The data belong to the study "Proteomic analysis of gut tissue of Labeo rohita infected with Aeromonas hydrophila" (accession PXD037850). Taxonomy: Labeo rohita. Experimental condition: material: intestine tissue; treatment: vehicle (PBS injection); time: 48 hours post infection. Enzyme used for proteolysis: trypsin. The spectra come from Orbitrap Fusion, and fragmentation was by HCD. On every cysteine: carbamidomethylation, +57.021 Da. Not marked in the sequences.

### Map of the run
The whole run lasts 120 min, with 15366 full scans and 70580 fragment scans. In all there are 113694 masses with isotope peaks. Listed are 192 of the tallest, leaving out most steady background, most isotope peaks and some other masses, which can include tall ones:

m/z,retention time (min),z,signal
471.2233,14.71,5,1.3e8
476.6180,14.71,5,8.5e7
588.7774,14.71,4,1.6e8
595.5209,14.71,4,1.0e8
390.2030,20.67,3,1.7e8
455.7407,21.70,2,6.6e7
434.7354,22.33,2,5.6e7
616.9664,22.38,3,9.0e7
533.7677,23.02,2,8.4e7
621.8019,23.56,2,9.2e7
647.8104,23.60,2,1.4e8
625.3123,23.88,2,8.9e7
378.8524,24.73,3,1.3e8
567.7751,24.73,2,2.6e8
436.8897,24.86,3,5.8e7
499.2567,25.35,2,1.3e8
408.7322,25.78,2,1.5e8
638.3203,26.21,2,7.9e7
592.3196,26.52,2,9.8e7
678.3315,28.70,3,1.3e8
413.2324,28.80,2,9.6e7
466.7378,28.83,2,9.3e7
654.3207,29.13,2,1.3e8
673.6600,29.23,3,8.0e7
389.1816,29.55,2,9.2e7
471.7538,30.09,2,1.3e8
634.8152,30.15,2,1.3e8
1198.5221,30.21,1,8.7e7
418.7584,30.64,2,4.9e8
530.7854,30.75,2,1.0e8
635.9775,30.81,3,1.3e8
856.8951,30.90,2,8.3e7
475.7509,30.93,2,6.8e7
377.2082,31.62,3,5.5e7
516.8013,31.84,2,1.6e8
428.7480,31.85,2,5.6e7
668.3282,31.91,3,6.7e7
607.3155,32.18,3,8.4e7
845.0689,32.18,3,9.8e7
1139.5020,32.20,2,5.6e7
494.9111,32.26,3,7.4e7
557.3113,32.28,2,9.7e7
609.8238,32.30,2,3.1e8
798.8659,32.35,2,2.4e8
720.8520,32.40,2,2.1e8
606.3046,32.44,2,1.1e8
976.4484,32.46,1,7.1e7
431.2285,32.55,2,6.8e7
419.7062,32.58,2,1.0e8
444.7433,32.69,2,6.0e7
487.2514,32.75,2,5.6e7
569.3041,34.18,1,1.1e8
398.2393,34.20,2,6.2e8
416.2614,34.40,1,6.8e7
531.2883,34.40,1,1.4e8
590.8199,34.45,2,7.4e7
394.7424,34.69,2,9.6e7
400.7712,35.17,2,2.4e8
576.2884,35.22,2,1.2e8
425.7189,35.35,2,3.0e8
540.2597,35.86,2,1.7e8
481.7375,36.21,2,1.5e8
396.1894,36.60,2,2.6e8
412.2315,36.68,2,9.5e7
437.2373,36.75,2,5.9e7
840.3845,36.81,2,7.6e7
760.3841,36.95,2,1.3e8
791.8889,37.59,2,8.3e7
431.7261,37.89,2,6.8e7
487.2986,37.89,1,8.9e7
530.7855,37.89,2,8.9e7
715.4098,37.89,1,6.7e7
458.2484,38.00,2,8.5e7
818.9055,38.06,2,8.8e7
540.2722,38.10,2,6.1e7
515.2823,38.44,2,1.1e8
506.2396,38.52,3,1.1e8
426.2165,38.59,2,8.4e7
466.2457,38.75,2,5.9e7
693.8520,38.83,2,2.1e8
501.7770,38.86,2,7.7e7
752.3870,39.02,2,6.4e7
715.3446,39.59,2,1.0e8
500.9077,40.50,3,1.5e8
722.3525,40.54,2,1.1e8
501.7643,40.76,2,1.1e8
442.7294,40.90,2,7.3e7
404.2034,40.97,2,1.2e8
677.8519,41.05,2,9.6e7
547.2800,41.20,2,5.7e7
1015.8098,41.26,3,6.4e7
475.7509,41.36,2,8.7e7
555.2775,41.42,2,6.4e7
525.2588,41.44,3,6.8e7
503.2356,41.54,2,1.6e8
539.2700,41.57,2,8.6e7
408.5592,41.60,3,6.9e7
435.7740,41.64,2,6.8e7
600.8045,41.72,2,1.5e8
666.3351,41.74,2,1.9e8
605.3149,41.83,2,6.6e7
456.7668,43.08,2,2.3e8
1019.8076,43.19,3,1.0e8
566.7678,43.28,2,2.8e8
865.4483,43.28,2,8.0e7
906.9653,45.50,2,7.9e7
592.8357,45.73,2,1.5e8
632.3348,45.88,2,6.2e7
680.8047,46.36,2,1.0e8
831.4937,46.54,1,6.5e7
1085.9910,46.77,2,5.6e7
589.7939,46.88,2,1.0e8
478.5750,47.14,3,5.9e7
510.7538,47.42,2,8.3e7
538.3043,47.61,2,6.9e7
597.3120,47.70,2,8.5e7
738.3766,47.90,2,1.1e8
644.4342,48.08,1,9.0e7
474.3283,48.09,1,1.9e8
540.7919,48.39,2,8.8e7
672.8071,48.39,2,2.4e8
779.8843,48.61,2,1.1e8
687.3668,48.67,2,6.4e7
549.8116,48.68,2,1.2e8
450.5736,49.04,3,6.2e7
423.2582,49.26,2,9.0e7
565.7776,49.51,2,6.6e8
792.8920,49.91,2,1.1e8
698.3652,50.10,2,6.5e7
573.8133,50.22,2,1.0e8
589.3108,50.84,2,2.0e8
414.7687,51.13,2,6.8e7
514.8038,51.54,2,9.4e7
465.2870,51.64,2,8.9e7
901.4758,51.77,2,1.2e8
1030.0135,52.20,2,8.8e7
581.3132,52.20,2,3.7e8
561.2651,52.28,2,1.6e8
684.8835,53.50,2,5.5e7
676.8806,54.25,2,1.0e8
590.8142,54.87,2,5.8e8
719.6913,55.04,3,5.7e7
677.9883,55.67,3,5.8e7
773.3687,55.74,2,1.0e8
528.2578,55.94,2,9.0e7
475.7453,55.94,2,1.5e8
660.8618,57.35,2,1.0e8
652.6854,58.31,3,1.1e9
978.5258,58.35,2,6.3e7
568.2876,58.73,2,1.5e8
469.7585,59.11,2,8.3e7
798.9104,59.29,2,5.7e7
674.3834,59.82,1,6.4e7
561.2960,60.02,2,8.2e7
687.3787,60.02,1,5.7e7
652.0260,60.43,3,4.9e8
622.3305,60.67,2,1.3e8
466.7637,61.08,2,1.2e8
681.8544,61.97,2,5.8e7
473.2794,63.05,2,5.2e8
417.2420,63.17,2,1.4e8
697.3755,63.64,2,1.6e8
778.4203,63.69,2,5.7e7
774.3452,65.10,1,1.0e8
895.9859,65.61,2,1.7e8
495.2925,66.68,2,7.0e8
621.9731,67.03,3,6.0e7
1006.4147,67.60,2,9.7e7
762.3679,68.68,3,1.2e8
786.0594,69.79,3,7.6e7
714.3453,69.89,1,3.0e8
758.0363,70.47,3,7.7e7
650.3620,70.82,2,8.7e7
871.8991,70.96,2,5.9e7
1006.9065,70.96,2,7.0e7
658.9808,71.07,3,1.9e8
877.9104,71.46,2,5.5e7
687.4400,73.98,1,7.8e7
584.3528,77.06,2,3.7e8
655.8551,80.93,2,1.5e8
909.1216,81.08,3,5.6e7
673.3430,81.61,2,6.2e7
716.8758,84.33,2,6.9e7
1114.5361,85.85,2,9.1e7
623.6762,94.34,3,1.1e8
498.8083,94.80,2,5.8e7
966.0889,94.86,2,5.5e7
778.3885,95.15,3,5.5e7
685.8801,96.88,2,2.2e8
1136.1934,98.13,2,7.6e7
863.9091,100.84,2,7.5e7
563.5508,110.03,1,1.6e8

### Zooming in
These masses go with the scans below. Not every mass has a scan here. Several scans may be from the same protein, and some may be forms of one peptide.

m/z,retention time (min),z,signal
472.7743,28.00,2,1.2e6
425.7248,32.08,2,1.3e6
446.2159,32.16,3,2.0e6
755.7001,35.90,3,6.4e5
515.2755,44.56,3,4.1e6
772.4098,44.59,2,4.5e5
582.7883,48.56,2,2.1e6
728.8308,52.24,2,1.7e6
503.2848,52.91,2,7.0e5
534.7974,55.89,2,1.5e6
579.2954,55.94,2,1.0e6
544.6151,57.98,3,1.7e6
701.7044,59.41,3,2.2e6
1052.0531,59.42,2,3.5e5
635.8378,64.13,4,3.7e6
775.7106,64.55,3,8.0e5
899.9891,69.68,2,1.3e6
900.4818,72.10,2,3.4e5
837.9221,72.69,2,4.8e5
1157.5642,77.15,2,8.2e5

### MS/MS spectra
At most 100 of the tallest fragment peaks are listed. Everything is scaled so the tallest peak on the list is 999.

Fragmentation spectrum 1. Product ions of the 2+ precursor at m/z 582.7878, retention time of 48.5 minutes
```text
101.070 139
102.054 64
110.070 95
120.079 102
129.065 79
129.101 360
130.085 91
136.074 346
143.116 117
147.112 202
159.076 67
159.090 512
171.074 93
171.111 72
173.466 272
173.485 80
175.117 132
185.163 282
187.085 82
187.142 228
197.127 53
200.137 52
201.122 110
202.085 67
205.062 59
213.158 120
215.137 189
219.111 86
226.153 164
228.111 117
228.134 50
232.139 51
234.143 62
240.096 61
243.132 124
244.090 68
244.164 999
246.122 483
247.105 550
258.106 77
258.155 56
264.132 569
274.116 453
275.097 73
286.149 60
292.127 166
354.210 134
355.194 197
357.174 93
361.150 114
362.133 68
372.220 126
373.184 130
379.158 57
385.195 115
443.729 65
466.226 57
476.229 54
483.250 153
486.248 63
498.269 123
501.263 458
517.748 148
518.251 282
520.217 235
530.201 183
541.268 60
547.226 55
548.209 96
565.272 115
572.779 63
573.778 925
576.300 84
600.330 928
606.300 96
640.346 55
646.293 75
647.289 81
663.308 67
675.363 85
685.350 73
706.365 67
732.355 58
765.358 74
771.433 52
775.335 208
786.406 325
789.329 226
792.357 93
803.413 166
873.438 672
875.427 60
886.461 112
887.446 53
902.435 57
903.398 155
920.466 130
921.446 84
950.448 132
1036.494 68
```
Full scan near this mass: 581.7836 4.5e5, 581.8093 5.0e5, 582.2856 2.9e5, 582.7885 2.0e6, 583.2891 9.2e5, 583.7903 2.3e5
Fragment matches: y1 = 147.112, y2 = 244.164, y3 = 372.220, y4 = 501.263, y5 = 600.330, y6 = 786.406, y7 = 873.438, y8 = 1036.494, b2 = 292.127, b3 = 379.158, y1-18 = 129.101, y1-17 = 130.085, y2-18 = 226.153, y3-18 = 354.210, y3-17 = 355.194, y4-18 = 483.250, y6-17^2 = 385.195, b2-18 = 274.116, b2-17 = 275.097, b3-18 = 361.150, b3-17 = 362.133, b4-18 = 547.226, b4-17 = 548.209, b5-18 = 646.293, b6-18 = 775.335, b7-18 = 903.398, a1 = 101.070, a2 = 264.132, prec-18^2 = 573.778, internal-EQ-18 = 240.096, internal-EQ = 258.106, internal-VEQ = 357.174, internal-SWV = 373.184, imm(E) = 102.054, imm(Y) = 136.074, imm(W) = 159.090
First choice: QYSWVEQPK (near certain)
Protein: Synaptopodin-2 (H4Q32_005278, A0ABQ8N0C9)

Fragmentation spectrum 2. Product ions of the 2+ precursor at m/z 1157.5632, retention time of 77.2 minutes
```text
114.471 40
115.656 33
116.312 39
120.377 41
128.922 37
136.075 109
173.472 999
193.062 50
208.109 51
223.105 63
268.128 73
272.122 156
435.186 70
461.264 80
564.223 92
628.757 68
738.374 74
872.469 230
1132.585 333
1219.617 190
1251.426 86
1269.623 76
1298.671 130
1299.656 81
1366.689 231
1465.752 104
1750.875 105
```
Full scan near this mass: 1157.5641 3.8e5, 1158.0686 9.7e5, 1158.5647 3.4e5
Fragment matches: y4 = 461.264, y8 = 872.469, y10 = 1132.585, y11 = 1219.617, y12 = 1366.689, y13 = 1465.752, y16 = 1750.875, b3 = 272.122, b4 = 435.186, b5 = 564.223, imm(Y) = 136.075
First choice: EAAYEPSTVFSPYPNSLQSVK (very likely)
Protein: Synaptopodin-2 (H4Q32_005278, A0ABQ8N0C9)

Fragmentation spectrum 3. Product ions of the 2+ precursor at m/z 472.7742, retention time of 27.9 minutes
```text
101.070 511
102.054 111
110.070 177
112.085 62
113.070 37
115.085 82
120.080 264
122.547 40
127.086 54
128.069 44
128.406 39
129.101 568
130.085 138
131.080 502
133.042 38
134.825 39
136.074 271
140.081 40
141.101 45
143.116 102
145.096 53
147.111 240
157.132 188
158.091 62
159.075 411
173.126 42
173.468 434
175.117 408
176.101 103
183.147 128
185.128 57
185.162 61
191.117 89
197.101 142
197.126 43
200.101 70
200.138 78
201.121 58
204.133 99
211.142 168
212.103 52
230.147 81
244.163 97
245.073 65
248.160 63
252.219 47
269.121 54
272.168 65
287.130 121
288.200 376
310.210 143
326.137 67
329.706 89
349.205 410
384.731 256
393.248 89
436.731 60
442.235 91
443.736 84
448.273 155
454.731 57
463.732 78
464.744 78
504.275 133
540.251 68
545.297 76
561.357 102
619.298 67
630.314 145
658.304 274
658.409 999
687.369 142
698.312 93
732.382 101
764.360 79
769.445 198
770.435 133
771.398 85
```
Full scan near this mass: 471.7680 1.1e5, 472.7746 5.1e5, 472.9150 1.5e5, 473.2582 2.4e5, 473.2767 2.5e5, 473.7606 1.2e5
Fragment matches: y1 = 147.111, y2 = 248.160, y3 = 349.205, y4 = 448.273, y5 = 561.357, y6 = 658.409, y6^2 = 329.706, b2 = 159.075, b3 = 287.130, y1-18 = 129.101, y1-17 = 130.085, y2-18 = 230.147, y7-17 = 769.445, y7-18^2 = 384.731, b3-18 = 269.121, a2 = 131.080, internal-PLV = 310.210, imm(Q) = 101.070
First choice: SAQPLVTTK (near certain)
Protein: Synaptopodin-2 (H4Q32_005278, A0ABQ8N0C9)

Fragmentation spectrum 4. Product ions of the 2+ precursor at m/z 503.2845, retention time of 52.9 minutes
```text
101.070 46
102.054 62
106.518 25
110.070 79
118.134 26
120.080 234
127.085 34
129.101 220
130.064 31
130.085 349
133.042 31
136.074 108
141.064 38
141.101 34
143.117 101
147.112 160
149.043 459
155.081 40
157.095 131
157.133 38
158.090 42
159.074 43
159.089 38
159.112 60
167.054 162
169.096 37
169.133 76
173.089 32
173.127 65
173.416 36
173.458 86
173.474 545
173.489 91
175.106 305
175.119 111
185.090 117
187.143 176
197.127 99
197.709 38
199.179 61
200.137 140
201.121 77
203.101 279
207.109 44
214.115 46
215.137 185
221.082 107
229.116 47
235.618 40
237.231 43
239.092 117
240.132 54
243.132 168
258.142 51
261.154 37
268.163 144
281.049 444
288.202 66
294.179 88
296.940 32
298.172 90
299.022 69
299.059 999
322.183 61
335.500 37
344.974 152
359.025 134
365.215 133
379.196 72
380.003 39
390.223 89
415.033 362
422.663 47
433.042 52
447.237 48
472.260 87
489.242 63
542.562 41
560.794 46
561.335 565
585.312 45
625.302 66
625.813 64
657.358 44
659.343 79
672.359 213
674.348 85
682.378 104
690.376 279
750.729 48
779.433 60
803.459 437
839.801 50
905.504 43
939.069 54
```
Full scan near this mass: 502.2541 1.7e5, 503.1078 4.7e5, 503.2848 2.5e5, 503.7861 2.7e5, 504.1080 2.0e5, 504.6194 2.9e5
Fragment matches: y1 = 147.112, y2 = 294.179, y3 = 365.215, y5 = 561.335, y6 = 690.376, y7 = 803.459, b2 = 203.101, y1-18 = 129.101, y1-17 = 130.085, y6-18 = 672.359, b2-18 = 185.090, b3-18 = 298.172, a2 = 175.106, internal-PVA = 268.163, imm(E) = 102.054, imm(F) = 120.080
First choice: TTIEPVAFK (near certain)
Protein: Coronin (H4Q32_027423, A0ABQ8MXJ3)

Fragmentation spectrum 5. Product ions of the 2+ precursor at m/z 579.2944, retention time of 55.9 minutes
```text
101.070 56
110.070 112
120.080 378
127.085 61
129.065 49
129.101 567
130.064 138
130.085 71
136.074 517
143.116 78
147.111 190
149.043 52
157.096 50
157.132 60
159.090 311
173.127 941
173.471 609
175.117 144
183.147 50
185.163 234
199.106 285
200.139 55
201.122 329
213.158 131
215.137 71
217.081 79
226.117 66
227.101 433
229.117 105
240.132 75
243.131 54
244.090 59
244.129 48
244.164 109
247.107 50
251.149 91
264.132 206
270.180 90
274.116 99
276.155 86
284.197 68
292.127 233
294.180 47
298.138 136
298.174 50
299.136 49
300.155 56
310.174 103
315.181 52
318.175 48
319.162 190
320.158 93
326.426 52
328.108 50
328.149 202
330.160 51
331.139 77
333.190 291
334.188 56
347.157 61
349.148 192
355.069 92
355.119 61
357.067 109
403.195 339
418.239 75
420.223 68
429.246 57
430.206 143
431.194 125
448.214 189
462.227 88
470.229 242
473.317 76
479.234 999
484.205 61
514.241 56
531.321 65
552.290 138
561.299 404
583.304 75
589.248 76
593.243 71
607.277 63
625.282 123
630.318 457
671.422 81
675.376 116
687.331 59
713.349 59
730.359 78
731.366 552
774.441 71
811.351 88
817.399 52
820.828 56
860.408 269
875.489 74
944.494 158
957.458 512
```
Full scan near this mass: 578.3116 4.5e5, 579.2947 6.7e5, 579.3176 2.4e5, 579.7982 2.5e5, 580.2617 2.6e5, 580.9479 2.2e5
Fragment matches: y1 = 147.111, y2 = 333.190, y3 = 462.227, y5 = 630.318, y6 = 731.366, y7 = 860.408, y8 = 957.458, y8^2 = 479.234, b2 = 201.122, b3 = 298.174, y1-18 = 129.101, y1-17 = 130.085, y2-18 = 315.181, y6-18 = 713.349, y8-18^2 = 470.229, a2 = 173.127, a3 = 270.180, internal-PAE = 298.138, internal-PET = 328.149, internal-PETPAE = 625.282, imm(W) = 159.090
First choice: SLPETPAEWK (near certain)
Protein: Synaptopodin-2 (H4Q32_005278, A0ABQ8N0C9)

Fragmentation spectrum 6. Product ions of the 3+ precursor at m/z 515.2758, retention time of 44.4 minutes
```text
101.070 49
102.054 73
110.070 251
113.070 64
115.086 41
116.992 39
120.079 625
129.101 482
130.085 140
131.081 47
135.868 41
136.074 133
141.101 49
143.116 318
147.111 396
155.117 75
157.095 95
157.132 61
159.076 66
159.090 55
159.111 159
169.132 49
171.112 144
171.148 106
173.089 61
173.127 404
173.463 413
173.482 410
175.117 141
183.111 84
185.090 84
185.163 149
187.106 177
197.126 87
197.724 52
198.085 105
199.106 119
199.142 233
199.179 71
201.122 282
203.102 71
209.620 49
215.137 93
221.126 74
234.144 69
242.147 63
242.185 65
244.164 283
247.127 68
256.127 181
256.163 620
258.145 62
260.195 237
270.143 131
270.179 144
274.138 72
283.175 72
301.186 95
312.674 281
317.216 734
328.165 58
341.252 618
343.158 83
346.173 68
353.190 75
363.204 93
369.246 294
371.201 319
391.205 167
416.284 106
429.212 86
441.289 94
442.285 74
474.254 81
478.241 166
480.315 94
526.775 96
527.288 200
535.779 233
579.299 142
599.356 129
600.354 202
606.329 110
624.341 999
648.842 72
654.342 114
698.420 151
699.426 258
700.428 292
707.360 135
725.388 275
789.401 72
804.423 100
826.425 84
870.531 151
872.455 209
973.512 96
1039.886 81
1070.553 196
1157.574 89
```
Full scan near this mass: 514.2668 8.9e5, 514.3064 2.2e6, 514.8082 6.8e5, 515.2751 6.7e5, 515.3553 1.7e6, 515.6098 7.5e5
Fragment matches: y1 = 147.111, y2 = 234.144, y3 = 371.201, y5 = 527.288, y6 = 624.341, y6^2 = 312.674, y7 = 725.388, y8 = 872.455, y9 = 973.512, y10 = 1070.553, y10^2 = 535.779, y11 = 1157.574, y11^2 = 579.299, b2 = 201.122, b5 = 474.254, y1-18 = 129.101, y1-17 = 130.085, y3-18 = 353.190, y6-18 = 606.329, y10-18^2 = 526.775, b2-18 = 183.111, b3-18 = 270.143, b7-18 = 654.342, a2 = 173.127, internal-TPG = 256.127, internal-SSV = 274.138, internal-PTF-18 = 328.165, internal-PTF = 346.173, internal-PGVH = 391.205, imm(H) = 110.070, imm(F) = 120.079
First choice: LSSVSPTFTPGVHSK (near certain)
Protein: Synaptopodin-2 (H4Q32_005278, A0ABQ8N0C9)

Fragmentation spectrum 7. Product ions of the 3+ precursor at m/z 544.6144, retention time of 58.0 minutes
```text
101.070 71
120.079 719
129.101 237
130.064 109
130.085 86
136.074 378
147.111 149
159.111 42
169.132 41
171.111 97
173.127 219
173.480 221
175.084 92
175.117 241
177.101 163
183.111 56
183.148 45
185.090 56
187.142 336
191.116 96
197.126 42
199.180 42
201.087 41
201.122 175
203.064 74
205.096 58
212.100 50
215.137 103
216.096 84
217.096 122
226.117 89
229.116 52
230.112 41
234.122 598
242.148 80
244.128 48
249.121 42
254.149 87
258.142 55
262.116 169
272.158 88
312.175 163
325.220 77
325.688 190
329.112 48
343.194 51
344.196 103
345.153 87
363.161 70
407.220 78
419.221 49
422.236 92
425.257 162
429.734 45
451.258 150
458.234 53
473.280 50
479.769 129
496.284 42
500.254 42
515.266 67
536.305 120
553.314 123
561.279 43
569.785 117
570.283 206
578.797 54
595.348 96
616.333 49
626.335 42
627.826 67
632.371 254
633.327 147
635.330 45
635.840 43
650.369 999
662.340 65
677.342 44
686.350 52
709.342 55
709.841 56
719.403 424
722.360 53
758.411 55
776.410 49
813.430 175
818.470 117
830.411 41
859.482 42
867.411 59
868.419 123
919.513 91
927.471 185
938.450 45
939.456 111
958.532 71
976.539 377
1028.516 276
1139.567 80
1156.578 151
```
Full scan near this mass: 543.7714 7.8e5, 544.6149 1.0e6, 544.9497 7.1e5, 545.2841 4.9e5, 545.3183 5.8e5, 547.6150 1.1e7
Fragment matches: y1 = 175.117, y2 = 312.175, y3 = 425.257, y4 = 553.314, y5 = 650.369, y5^2 = 325.688, y6 = 813.430, y6^2 = 407.220, y7 = 927.471, y8 = 1028.516, y9 = 1156.578, y9^2 = 578.797, y10^2 = 635.330, b2 = 262.116, b3 = 363.161, y9-18^2 = 569.785, y9-17^2 = 570.283, y11-17^2 = 677.342, b3-18 = 345.153, b4-18 = 458.234, a2 = 234.122, internal-TL-28 = 187.142, internal-TL-18 = 197.126, internal-QT-18 = 212.100, internal-TL = 215.137, internal-TN = 216.096, internal-PQ = 226.117, internal-QT = 230.112, internal-LQ = 242.148, internal-FT = 249.121, internal-TLQ = 343.194, imm(Q) = 101.070, imm(F) = 120.079, imm(Y) = 136.074
First choice: NFTLQTNYPQLHR (near certain)
Protein: Synaptopodin-2 (H4Q32_005278, A0ABQ8N0C9)
Another precursor seems to contribute: IGTVSPLFQK (2+, m/z 545.32): y1 = 147.111, b2 = 171.111, b3 = 272.158, y3 = 422.236, y5 = 632.371, y6 = 719.403, y7 = 818.470, y8 = 919.513, y9 = 976.539

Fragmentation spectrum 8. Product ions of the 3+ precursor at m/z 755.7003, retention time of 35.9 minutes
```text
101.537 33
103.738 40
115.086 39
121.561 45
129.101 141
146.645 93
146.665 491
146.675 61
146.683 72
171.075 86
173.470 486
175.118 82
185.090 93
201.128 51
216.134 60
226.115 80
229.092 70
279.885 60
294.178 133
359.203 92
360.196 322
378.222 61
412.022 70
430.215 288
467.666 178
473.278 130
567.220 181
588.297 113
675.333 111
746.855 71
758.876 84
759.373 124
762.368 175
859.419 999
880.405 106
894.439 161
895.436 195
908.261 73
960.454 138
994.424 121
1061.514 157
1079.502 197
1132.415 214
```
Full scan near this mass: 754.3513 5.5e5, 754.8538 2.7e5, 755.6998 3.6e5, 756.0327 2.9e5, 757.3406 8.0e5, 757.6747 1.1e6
Fragment matches: y1 = 175.118, y3 = 359.203, y7 = 675.333, y8 = 762.368, y9 = 859.419, y9^2 = 430.215, y11 = 1061.514, b2 = 216.134, b10 = 994.424
First choice: SKEEASTSSSPLTTPSSSAAPSR (very likely)
Protein: Coronin (H4Q32_027423, A0ABQ8MXJ3)

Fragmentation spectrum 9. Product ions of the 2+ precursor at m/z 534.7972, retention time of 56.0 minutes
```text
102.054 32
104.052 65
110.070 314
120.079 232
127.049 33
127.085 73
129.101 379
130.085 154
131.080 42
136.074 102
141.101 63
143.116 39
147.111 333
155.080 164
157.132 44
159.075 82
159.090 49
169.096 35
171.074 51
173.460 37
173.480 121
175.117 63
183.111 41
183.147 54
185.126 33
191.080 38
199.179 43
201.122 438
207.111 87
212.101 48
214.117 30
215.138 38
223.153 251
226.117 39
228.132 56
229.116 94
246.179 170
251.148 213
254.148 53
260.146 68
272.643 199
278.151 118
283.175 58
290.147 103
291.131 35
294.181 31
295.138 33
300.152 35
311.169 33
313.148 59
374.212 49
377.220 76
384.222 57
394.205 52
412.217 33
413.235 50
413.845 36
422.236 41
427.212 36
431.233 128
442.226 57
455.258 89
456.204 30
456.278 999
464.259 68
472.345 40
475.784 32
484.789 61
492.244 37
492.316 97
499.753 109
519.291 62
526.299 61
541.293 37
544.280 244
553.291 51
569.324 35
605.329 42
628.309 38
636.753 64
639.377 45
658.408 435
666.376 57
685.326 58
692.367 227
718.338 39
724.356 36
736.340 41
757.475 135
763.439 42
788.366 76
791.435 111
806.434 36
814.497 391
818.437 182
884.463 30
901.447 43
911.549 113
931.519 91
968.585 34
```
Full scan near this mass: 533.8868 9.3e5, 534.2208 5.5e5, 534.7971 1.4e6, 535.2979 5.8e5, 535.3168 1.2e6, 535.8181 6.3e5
Fragment matches: y1 = 147.111, y2 = 278.151, y3 = 377.220, y4 = 492.244, y5 = 605.329, y7 = 818.437, y8 = 931.519, b2 = 251.148, b4 = 464.259, b6 = 692.367, b7 = 791.435, y1-18 = 129.101, y1-17 = 130.085, a2 = 223.153, a7 = 763.439, internal-NVLD = 442.226, imm(M) = 104.052, imm(H) = 110.070
First choice: HLNVLDVMK (near certain)
Protein: Synaptopodin-2 (H4Q32_005278, A0ABQ8N0C9)
Another precursor seems to contribute: TGPGVGELIVK (2+, m/z 535.32): b2 = 159.075, y2 = 246.179, b4 = 313.148, b5 = 412.217, y4 = 472.345, y6 = 658.408, y7 = 757.475, y8 = 814.497, y9 = 911.549

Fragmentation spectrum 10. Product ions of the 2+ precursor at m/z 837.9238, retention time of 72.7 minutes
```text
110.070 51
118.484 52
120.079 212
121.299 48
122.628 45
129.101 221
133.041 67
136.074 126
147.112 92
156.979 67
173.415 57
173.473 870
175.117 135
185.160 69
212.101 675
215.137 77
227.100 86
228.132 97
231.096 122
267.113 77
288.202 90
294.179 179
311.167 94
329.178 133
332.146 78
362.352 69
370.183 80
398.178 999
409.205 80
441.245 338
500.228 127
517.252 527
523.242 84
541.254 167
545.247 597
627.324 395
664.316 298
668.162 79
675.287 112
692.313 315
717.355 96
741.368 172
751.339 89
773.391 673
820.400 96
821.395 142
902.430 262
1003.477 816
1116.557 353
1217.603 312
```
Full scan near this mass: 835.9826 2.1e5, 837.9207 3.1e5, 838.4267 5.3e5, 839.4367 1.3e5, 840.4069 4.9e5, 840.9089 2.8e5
Fragment matches: y1 = 175.117, y2 = 288.202, y8 = 1003.477, y9 = 1116.557, y10 = 1217.603, b3 = 228.132, b4 = 329.178, b8 = 773.391, b9 = 902.430, b4-18 = 311.167, b6-18 = 541.254, imm(C(cam)) = 133.041
First choice: GGLTETLTEPECVLR (near certain)
Protein: Coronin (H4Q32_027423, A0ABQ8MXJ3)

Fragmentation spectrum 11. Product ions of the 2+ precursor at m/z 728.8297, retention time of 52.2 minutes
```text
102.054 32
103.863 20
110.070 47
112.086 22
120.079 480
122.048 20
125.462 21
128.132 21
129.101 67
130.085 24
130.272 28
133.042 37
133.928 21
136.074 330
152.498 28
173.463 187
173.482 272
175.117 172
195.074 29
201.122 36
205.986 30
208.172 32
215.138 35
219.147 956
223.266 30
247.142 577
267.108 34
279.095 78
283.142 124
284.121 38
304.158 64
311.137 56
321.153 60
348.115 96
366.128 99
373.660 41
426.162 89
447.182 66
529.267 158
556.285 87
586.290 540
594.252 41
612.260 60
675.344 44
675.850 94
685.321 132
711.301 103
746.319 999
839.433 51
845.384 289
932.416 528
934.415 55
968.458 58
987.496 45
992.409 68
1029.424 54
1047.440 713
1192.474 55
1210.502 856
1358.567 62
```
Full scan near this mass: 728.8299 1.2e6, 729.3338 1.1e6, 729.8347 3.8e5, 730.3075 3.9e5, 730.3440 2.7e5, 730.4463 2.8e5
Fragment matches: y1 = 175.117, y2 = 304.158, y4 = 529.267, y5 = 586.290, y6 = 746.319, y6^2 = 373.660, y7 = 845.384, y8 = 932.416, y9 = 1047.440, y10 = 1210.502, b2 = 247.142, b5 = 612.260, y9-18 = 1029.424, b5-18 = 594.252, a2 = 219.147, internal-YD = 279.095, internal-FY-28 = 283.142, internal-FY = 311.137, internal-YDS-18 = 348.115, internal-YDS = 366.128, internal-FYD = 426.162, imm(E) = 102.054, imm(R-17) = 112.086, imm(F) = 120.079, imm(C(cam)) = 133.042, imm(Y) = 136.074
First choice: VFYDSVCGPQER (near certain)
Protein: Synaptopodin-2 (H4Q32_005278, A0ABQ8N0C9)

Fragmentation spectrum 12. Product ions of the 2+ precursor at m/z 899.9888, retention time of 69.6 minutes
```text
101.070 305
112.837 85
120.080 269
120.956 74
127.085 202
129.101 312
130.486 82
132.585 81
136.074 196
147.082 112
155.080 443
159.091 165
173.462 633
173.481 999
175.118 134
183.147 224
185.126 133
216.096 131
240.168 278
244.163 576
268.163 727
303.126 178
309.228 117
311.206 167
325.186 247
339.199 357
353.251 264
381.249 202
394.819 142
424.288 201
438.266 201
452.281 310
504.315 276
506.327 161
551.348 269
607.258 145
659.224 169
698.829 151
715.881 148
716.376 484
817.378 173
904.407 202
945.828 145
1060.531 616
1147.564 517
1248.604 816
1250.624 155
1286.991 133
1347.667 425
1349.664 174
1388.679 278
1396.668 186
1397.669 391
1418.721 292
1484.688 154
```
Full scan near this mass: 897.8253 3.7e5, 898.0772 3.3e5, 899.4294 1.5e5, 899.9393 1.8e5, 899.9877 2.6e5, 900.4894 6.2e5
Fragment matches: y2 = 244.163, y10 = 1060.531, y11 = 1147.564, y12 = 1248.604, y13 = 1347.667, y14 = 1418.721, b2 = 155.080, b3 = 268.163, b4 = 381.249, b5 = 452.281, b6 = 551.348, y1-18 = 129.101, a2 = 127.085, a3 = 240.168, a4 = 353.251, a5 = 424.288, imm(F) = 120.080
First choice: GPIIAVTSPNNSFSAVPK (very likely)
Protein: Synaptopodin-2 (H4Q32_005278, A0ABQ8N0C9)

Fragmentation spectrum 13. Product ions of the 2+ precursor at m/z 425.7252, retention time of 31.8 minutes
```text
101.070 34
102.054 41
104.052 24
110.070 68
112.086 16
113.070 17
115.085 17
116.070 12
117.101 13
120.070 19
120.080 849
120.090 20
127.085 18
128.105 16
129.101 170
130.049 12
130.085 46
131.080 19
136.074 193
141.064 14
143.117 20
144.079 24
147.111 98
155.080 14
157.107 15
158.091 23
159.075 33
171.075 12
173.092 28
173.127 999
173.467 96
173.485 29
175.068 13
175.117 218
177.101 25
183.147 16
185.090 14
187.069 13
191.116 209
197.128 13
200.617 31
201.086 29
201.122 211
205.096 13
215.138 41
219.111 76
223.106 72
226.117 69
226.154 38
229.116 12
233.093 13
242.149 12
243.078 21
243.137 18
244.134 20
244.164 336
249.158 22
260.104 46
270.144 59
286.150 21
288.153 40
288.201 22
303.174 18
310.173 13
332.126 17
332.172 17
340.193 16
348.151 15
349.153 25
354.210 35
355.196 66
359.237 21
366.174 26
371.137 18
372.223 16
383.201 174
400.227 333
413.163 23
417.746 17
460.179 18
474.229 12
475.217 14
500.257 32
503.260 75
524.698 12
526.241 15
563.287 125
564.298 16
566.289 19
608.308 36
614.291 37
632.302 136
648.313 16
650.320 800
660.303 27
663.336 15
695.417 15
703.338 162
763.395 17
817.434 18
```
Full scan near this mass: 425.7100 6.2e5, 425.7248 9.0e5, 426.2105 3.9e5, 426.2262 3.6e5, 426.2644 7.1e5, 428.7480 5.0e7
Fragment matches: y1 = 175.117, y2 = 303.174, y3 = 400.227, y4 = 563.287, y5 = 650.320, y6 = 763.395, b2 = 201.122, b3 = 288.153, y1-18 = 157.107, y1-17 = 158.091, y2-17 = 286.150, y3-17 = 383.201, b3-18 = 270.144, a2 = 173.127, internal-PQ = 226.117, internal-SYP = 348.151, imm(Q) = 101.070, imm(R-17) = 112.086, imm(Y) = 136.074
First choice: SLSYPQR (near certain)
Protein: Synaptopodin-2 (H4Q32_005278, A0ABQ8N0C9)

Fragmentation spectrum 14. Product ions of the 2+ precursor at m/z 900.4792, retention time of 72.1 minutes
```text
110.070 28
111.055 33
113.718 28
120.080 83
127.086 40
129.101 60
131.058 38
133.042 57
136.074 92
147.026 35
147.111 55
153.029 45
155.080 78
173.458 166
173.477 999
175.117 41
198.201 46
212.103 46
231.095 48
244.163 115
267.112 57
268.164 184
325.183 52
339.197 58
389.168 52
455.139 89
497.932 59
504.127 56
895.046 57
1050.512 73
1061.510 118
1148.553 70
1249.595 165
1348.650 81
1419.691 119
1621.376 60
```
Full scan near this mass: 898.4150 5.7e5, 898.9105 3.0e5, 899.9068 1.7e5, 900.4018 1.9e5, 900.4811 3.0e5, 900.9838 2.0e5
Fragment matches: y1 = 147.111, y2 = 244.163, y10 = 1061.510, y11 = 1148.553, y12 = 1249.595, y13 = 1348.650, y14 = 1419.691, b2 = 155.080, b3 = 268.164, y1-18 = 129.101, a2 = 127.086, imm(F) = 120.080
First choice: GPIIAVTSPN[Deamidated]NSFSAVPK (toss-up) / GPIIAVTSPNN[Deamidated]SFSAVPK (toss-up)
Protein: Synaptopodin-2 (H4Q32_005278, A0ABQ8N0C9)

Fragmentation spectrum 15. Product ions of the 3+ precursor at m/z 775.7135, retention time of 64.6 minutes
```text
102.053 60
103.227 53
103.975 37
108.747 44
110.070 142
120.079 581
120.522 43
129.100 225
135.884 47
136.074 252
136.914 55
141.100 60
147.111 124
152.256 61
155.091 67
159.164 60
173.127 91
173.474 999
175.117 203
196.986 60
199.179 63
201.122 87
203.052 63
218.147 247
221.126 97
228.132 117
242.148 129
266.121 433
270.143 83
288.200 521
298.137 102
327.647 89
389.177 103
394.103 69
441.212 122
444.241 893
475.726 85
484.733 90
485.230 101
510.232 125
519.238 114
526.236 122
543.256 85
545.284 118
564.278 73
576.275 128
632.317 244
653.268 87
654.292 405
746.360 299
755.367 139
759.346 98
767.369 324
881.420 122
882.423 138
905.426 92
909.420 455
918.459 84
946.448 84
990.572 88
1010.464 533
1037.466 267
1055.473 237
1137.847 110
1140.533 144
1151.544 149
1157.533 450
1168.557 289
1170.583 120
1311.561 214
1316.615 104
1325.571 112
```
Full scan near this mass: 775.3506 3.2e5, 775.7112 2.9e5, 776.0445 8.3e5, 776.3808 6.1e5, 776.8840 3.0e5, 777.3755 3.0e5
Fragment matches: y1 = 147.111, y2 = 218.147, y4 = 444.241, y5 = 545.284, y6 = 632.317, y7 = 746.360, y8 = 909.420, y9 = 1010.464, y10 = 1157.533, b2 = 266.121, b4 = 526.236, b5 = 654.292, b5^2 = 327.647, b6 = 767.369, b7 = 881.420, b7^2 = 441.212, b8^2 = 484.733, b9 = 1055.473, b10 = 1168.557, y1-18 = 129.100, y2-17 = 201.122, b8-18^2 = 475.726, b9-18 = 1037.466, b9-18^2 = 519.238, b10-17 = 1151.544, b10-17^2 = 576.275, internal-LN = 228.132, internal-QL = 242.148, internal-PEA = 298.137, internal-QPY = 389.177, imm(E) = 102.053, imm(H) = 110.070, imm(F) = 120.079, imm(Y) = 136.074, b8^2 iso1 = 485.230, b7 iso1 = 882.423
First choice: HQPYQLNSSLFTYNSTPEAK (near certain)
Protein: Synaptopodin-2 (H4Q32_005278, A0ABQ8N0C9)

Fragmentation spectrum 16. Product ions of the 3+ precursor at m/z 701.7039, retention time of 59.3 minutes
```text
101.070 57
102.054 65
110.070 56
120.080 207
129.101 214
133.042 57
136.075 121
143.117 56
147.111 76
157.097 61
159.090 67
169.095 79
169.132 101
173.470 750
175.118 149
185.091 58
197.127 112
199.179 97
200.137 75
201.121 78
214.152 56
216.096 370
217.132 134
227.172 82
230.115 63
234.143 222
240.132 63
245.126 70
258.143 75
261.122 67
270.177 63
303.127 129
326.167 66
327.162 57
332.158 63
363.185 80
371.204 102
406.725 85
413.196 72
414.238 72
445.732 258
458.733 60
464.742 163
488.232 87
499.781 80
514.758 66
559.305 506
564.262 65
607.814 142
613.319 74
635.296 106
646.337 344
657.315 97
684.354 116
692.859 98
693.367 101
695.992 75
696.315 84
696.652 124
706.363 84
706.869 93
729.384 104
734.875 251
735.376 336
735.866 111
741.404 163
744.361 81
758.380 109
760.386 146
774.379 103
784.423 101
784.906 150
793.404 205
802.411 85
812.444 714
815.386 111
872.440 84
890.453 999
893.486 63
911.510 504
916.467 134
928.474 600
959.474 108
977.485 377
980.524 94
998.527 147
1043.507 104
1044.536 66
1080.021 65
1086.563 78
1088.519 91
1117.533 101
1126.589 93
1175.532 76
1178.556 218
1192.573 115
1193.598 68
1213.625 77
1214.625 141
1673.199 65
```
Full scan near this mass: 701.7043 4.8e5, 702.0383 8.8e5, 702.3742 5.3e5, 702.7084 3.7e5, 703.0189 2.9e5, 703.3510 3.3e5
Fragment matches: y1 = 147.111, y2 = 234.143, y3 = 363.185, y5 = 559.305, y6 = 646.337, y7 = 793.404, y8 = 890.453, y8^2 = 445.732, y9 = 977.485, y11 = 1192.573, b7 = 741.404, b7^2 = 371.204, b8 = 812.444, b8^2 = 406.725, b9 = 911.510, b10 = 998.527, b10^2 = 499.781, b11 = 1126.589, b12 = 1213.625, b14^2 = 729.384, y1-18 = 129.101, y8-18 = 872.440, y9-18 = 959.474, y10-17 = 1088.519, y11-17 = 1175.532, b9-18 = 893.486, b10-18 = 980.524, internal-SQS = 303.127, internal-PVE = 326.167, internal-SPF = 332.158, internal-PFSPVE = 657.315, imm(Q) = 101.070, imm(E) = 102.054, imm(F) = 120.080
First choice: KPLSSVEAVSQSPFSPVESK (near certain)
Protein: Synaptopodin-2 (H4Q32_005278, A0ABQ8N0C9)
Another precursor seems to contribute: GTVRPYQNFDPASDAQALR (3+, m/z 702.68): y1 = 175.118, b3 = 258.143, y7 = 760.386, b7 = 802.411, y9 = 928.474, y10 = 1043.507

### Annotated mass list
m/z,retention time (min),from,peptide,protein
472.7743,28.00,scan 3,SAQPLVTTK,Synaptopodin-2 (A0ABQ8N0C9)
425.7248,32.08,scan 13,SLSYPQR,Synaptopodin-2 (A0ABQ8N0C9)
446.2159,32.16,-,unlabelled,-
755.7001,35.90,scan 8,SKEEASTSSSPLTTPSSSAAPSR,Coronin (A0ABQ8MXJ3)
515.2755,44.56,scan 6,LSSVSPTFTPGVHSK,Synaptopodin-2 (A0ABQ8N0C9)
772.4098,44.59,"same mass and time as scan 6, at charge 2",LSSVSPTFTPGVHSK,Synaptopodin-2 (A0ABQ8N0C9)
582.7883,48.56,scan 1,QYSWVEQPK,Synaptopodin-2 (A0ABQ8N0C9)
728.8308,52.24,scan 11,VFYDSVCGPQER,Synaptopodin-2 (A0ABQ8N0C9)
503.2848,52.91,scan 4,TTIEPVAFK,Coronin (A0ABQ8MXJ3)
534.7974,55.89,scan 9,HLNVLDVMK,Synaptopodin-2 (A0ABQ8N0C9)
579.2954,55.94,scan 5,SLPETPAEWK,Synaptopodin-2 (A0ABQ8N0C9)
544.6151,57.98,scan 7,NFTLQTNYPQLHR,Synaptopodin-2 (A0ABQ8N0C9)
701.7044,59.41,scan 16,KPLSSVEAVSQSPFSPVESK,Synaptopodin-2 (A0ABQ8N0C9)
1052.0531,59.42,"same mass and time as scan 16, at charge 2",KPLSSVEAVSQSPFSPVESK,Synaptopodin-2 (A0ABQ8N0C9)
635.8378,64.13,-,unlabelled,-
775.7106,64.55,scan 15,HQPYQLNSSLFTYNSTPEAK,Synaptopodin-2 (A0ABQ8N0C9)
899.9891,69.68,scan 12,GPIIAVTSPNNSFSAVPK,Synaptopodin-2 (A0ABQ8N0C9)
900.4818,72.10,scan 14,GPIIAVTSPN[Deamidated]NSFSAVPK (site uncertain),Synaptopodin-2 (A0ABQ8N0C9)
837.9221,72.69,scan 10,GGLTETLTEPECVLR,Coronin (A0ABQ8MXJ3)
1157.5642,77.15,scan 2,EAAYEPSTVFSPYPNSLQSVK,Synaptopodin-2 (A0ABQ8N0C9)

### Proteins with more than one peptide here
- Scans 1, 2, 3, 5, 6, 7, 9, 11, 12, 13, 14, 15 and 16: 12 peptides of Synaptopodin-2 (H4Q32_005278, A0ABQ8N0C9). These scans cover residues 489-538, 667-688, 695-723, 731-740, 743-772, 783-791 and 802-814 of its 819 residues.
- Scans 4, 8 and 10: 3 peptides of Coronin (H4Q32_027423, A0ABQ8MXJ3). These scans cover residues 148-170, 309-323 and 538-546 of its 700 residues.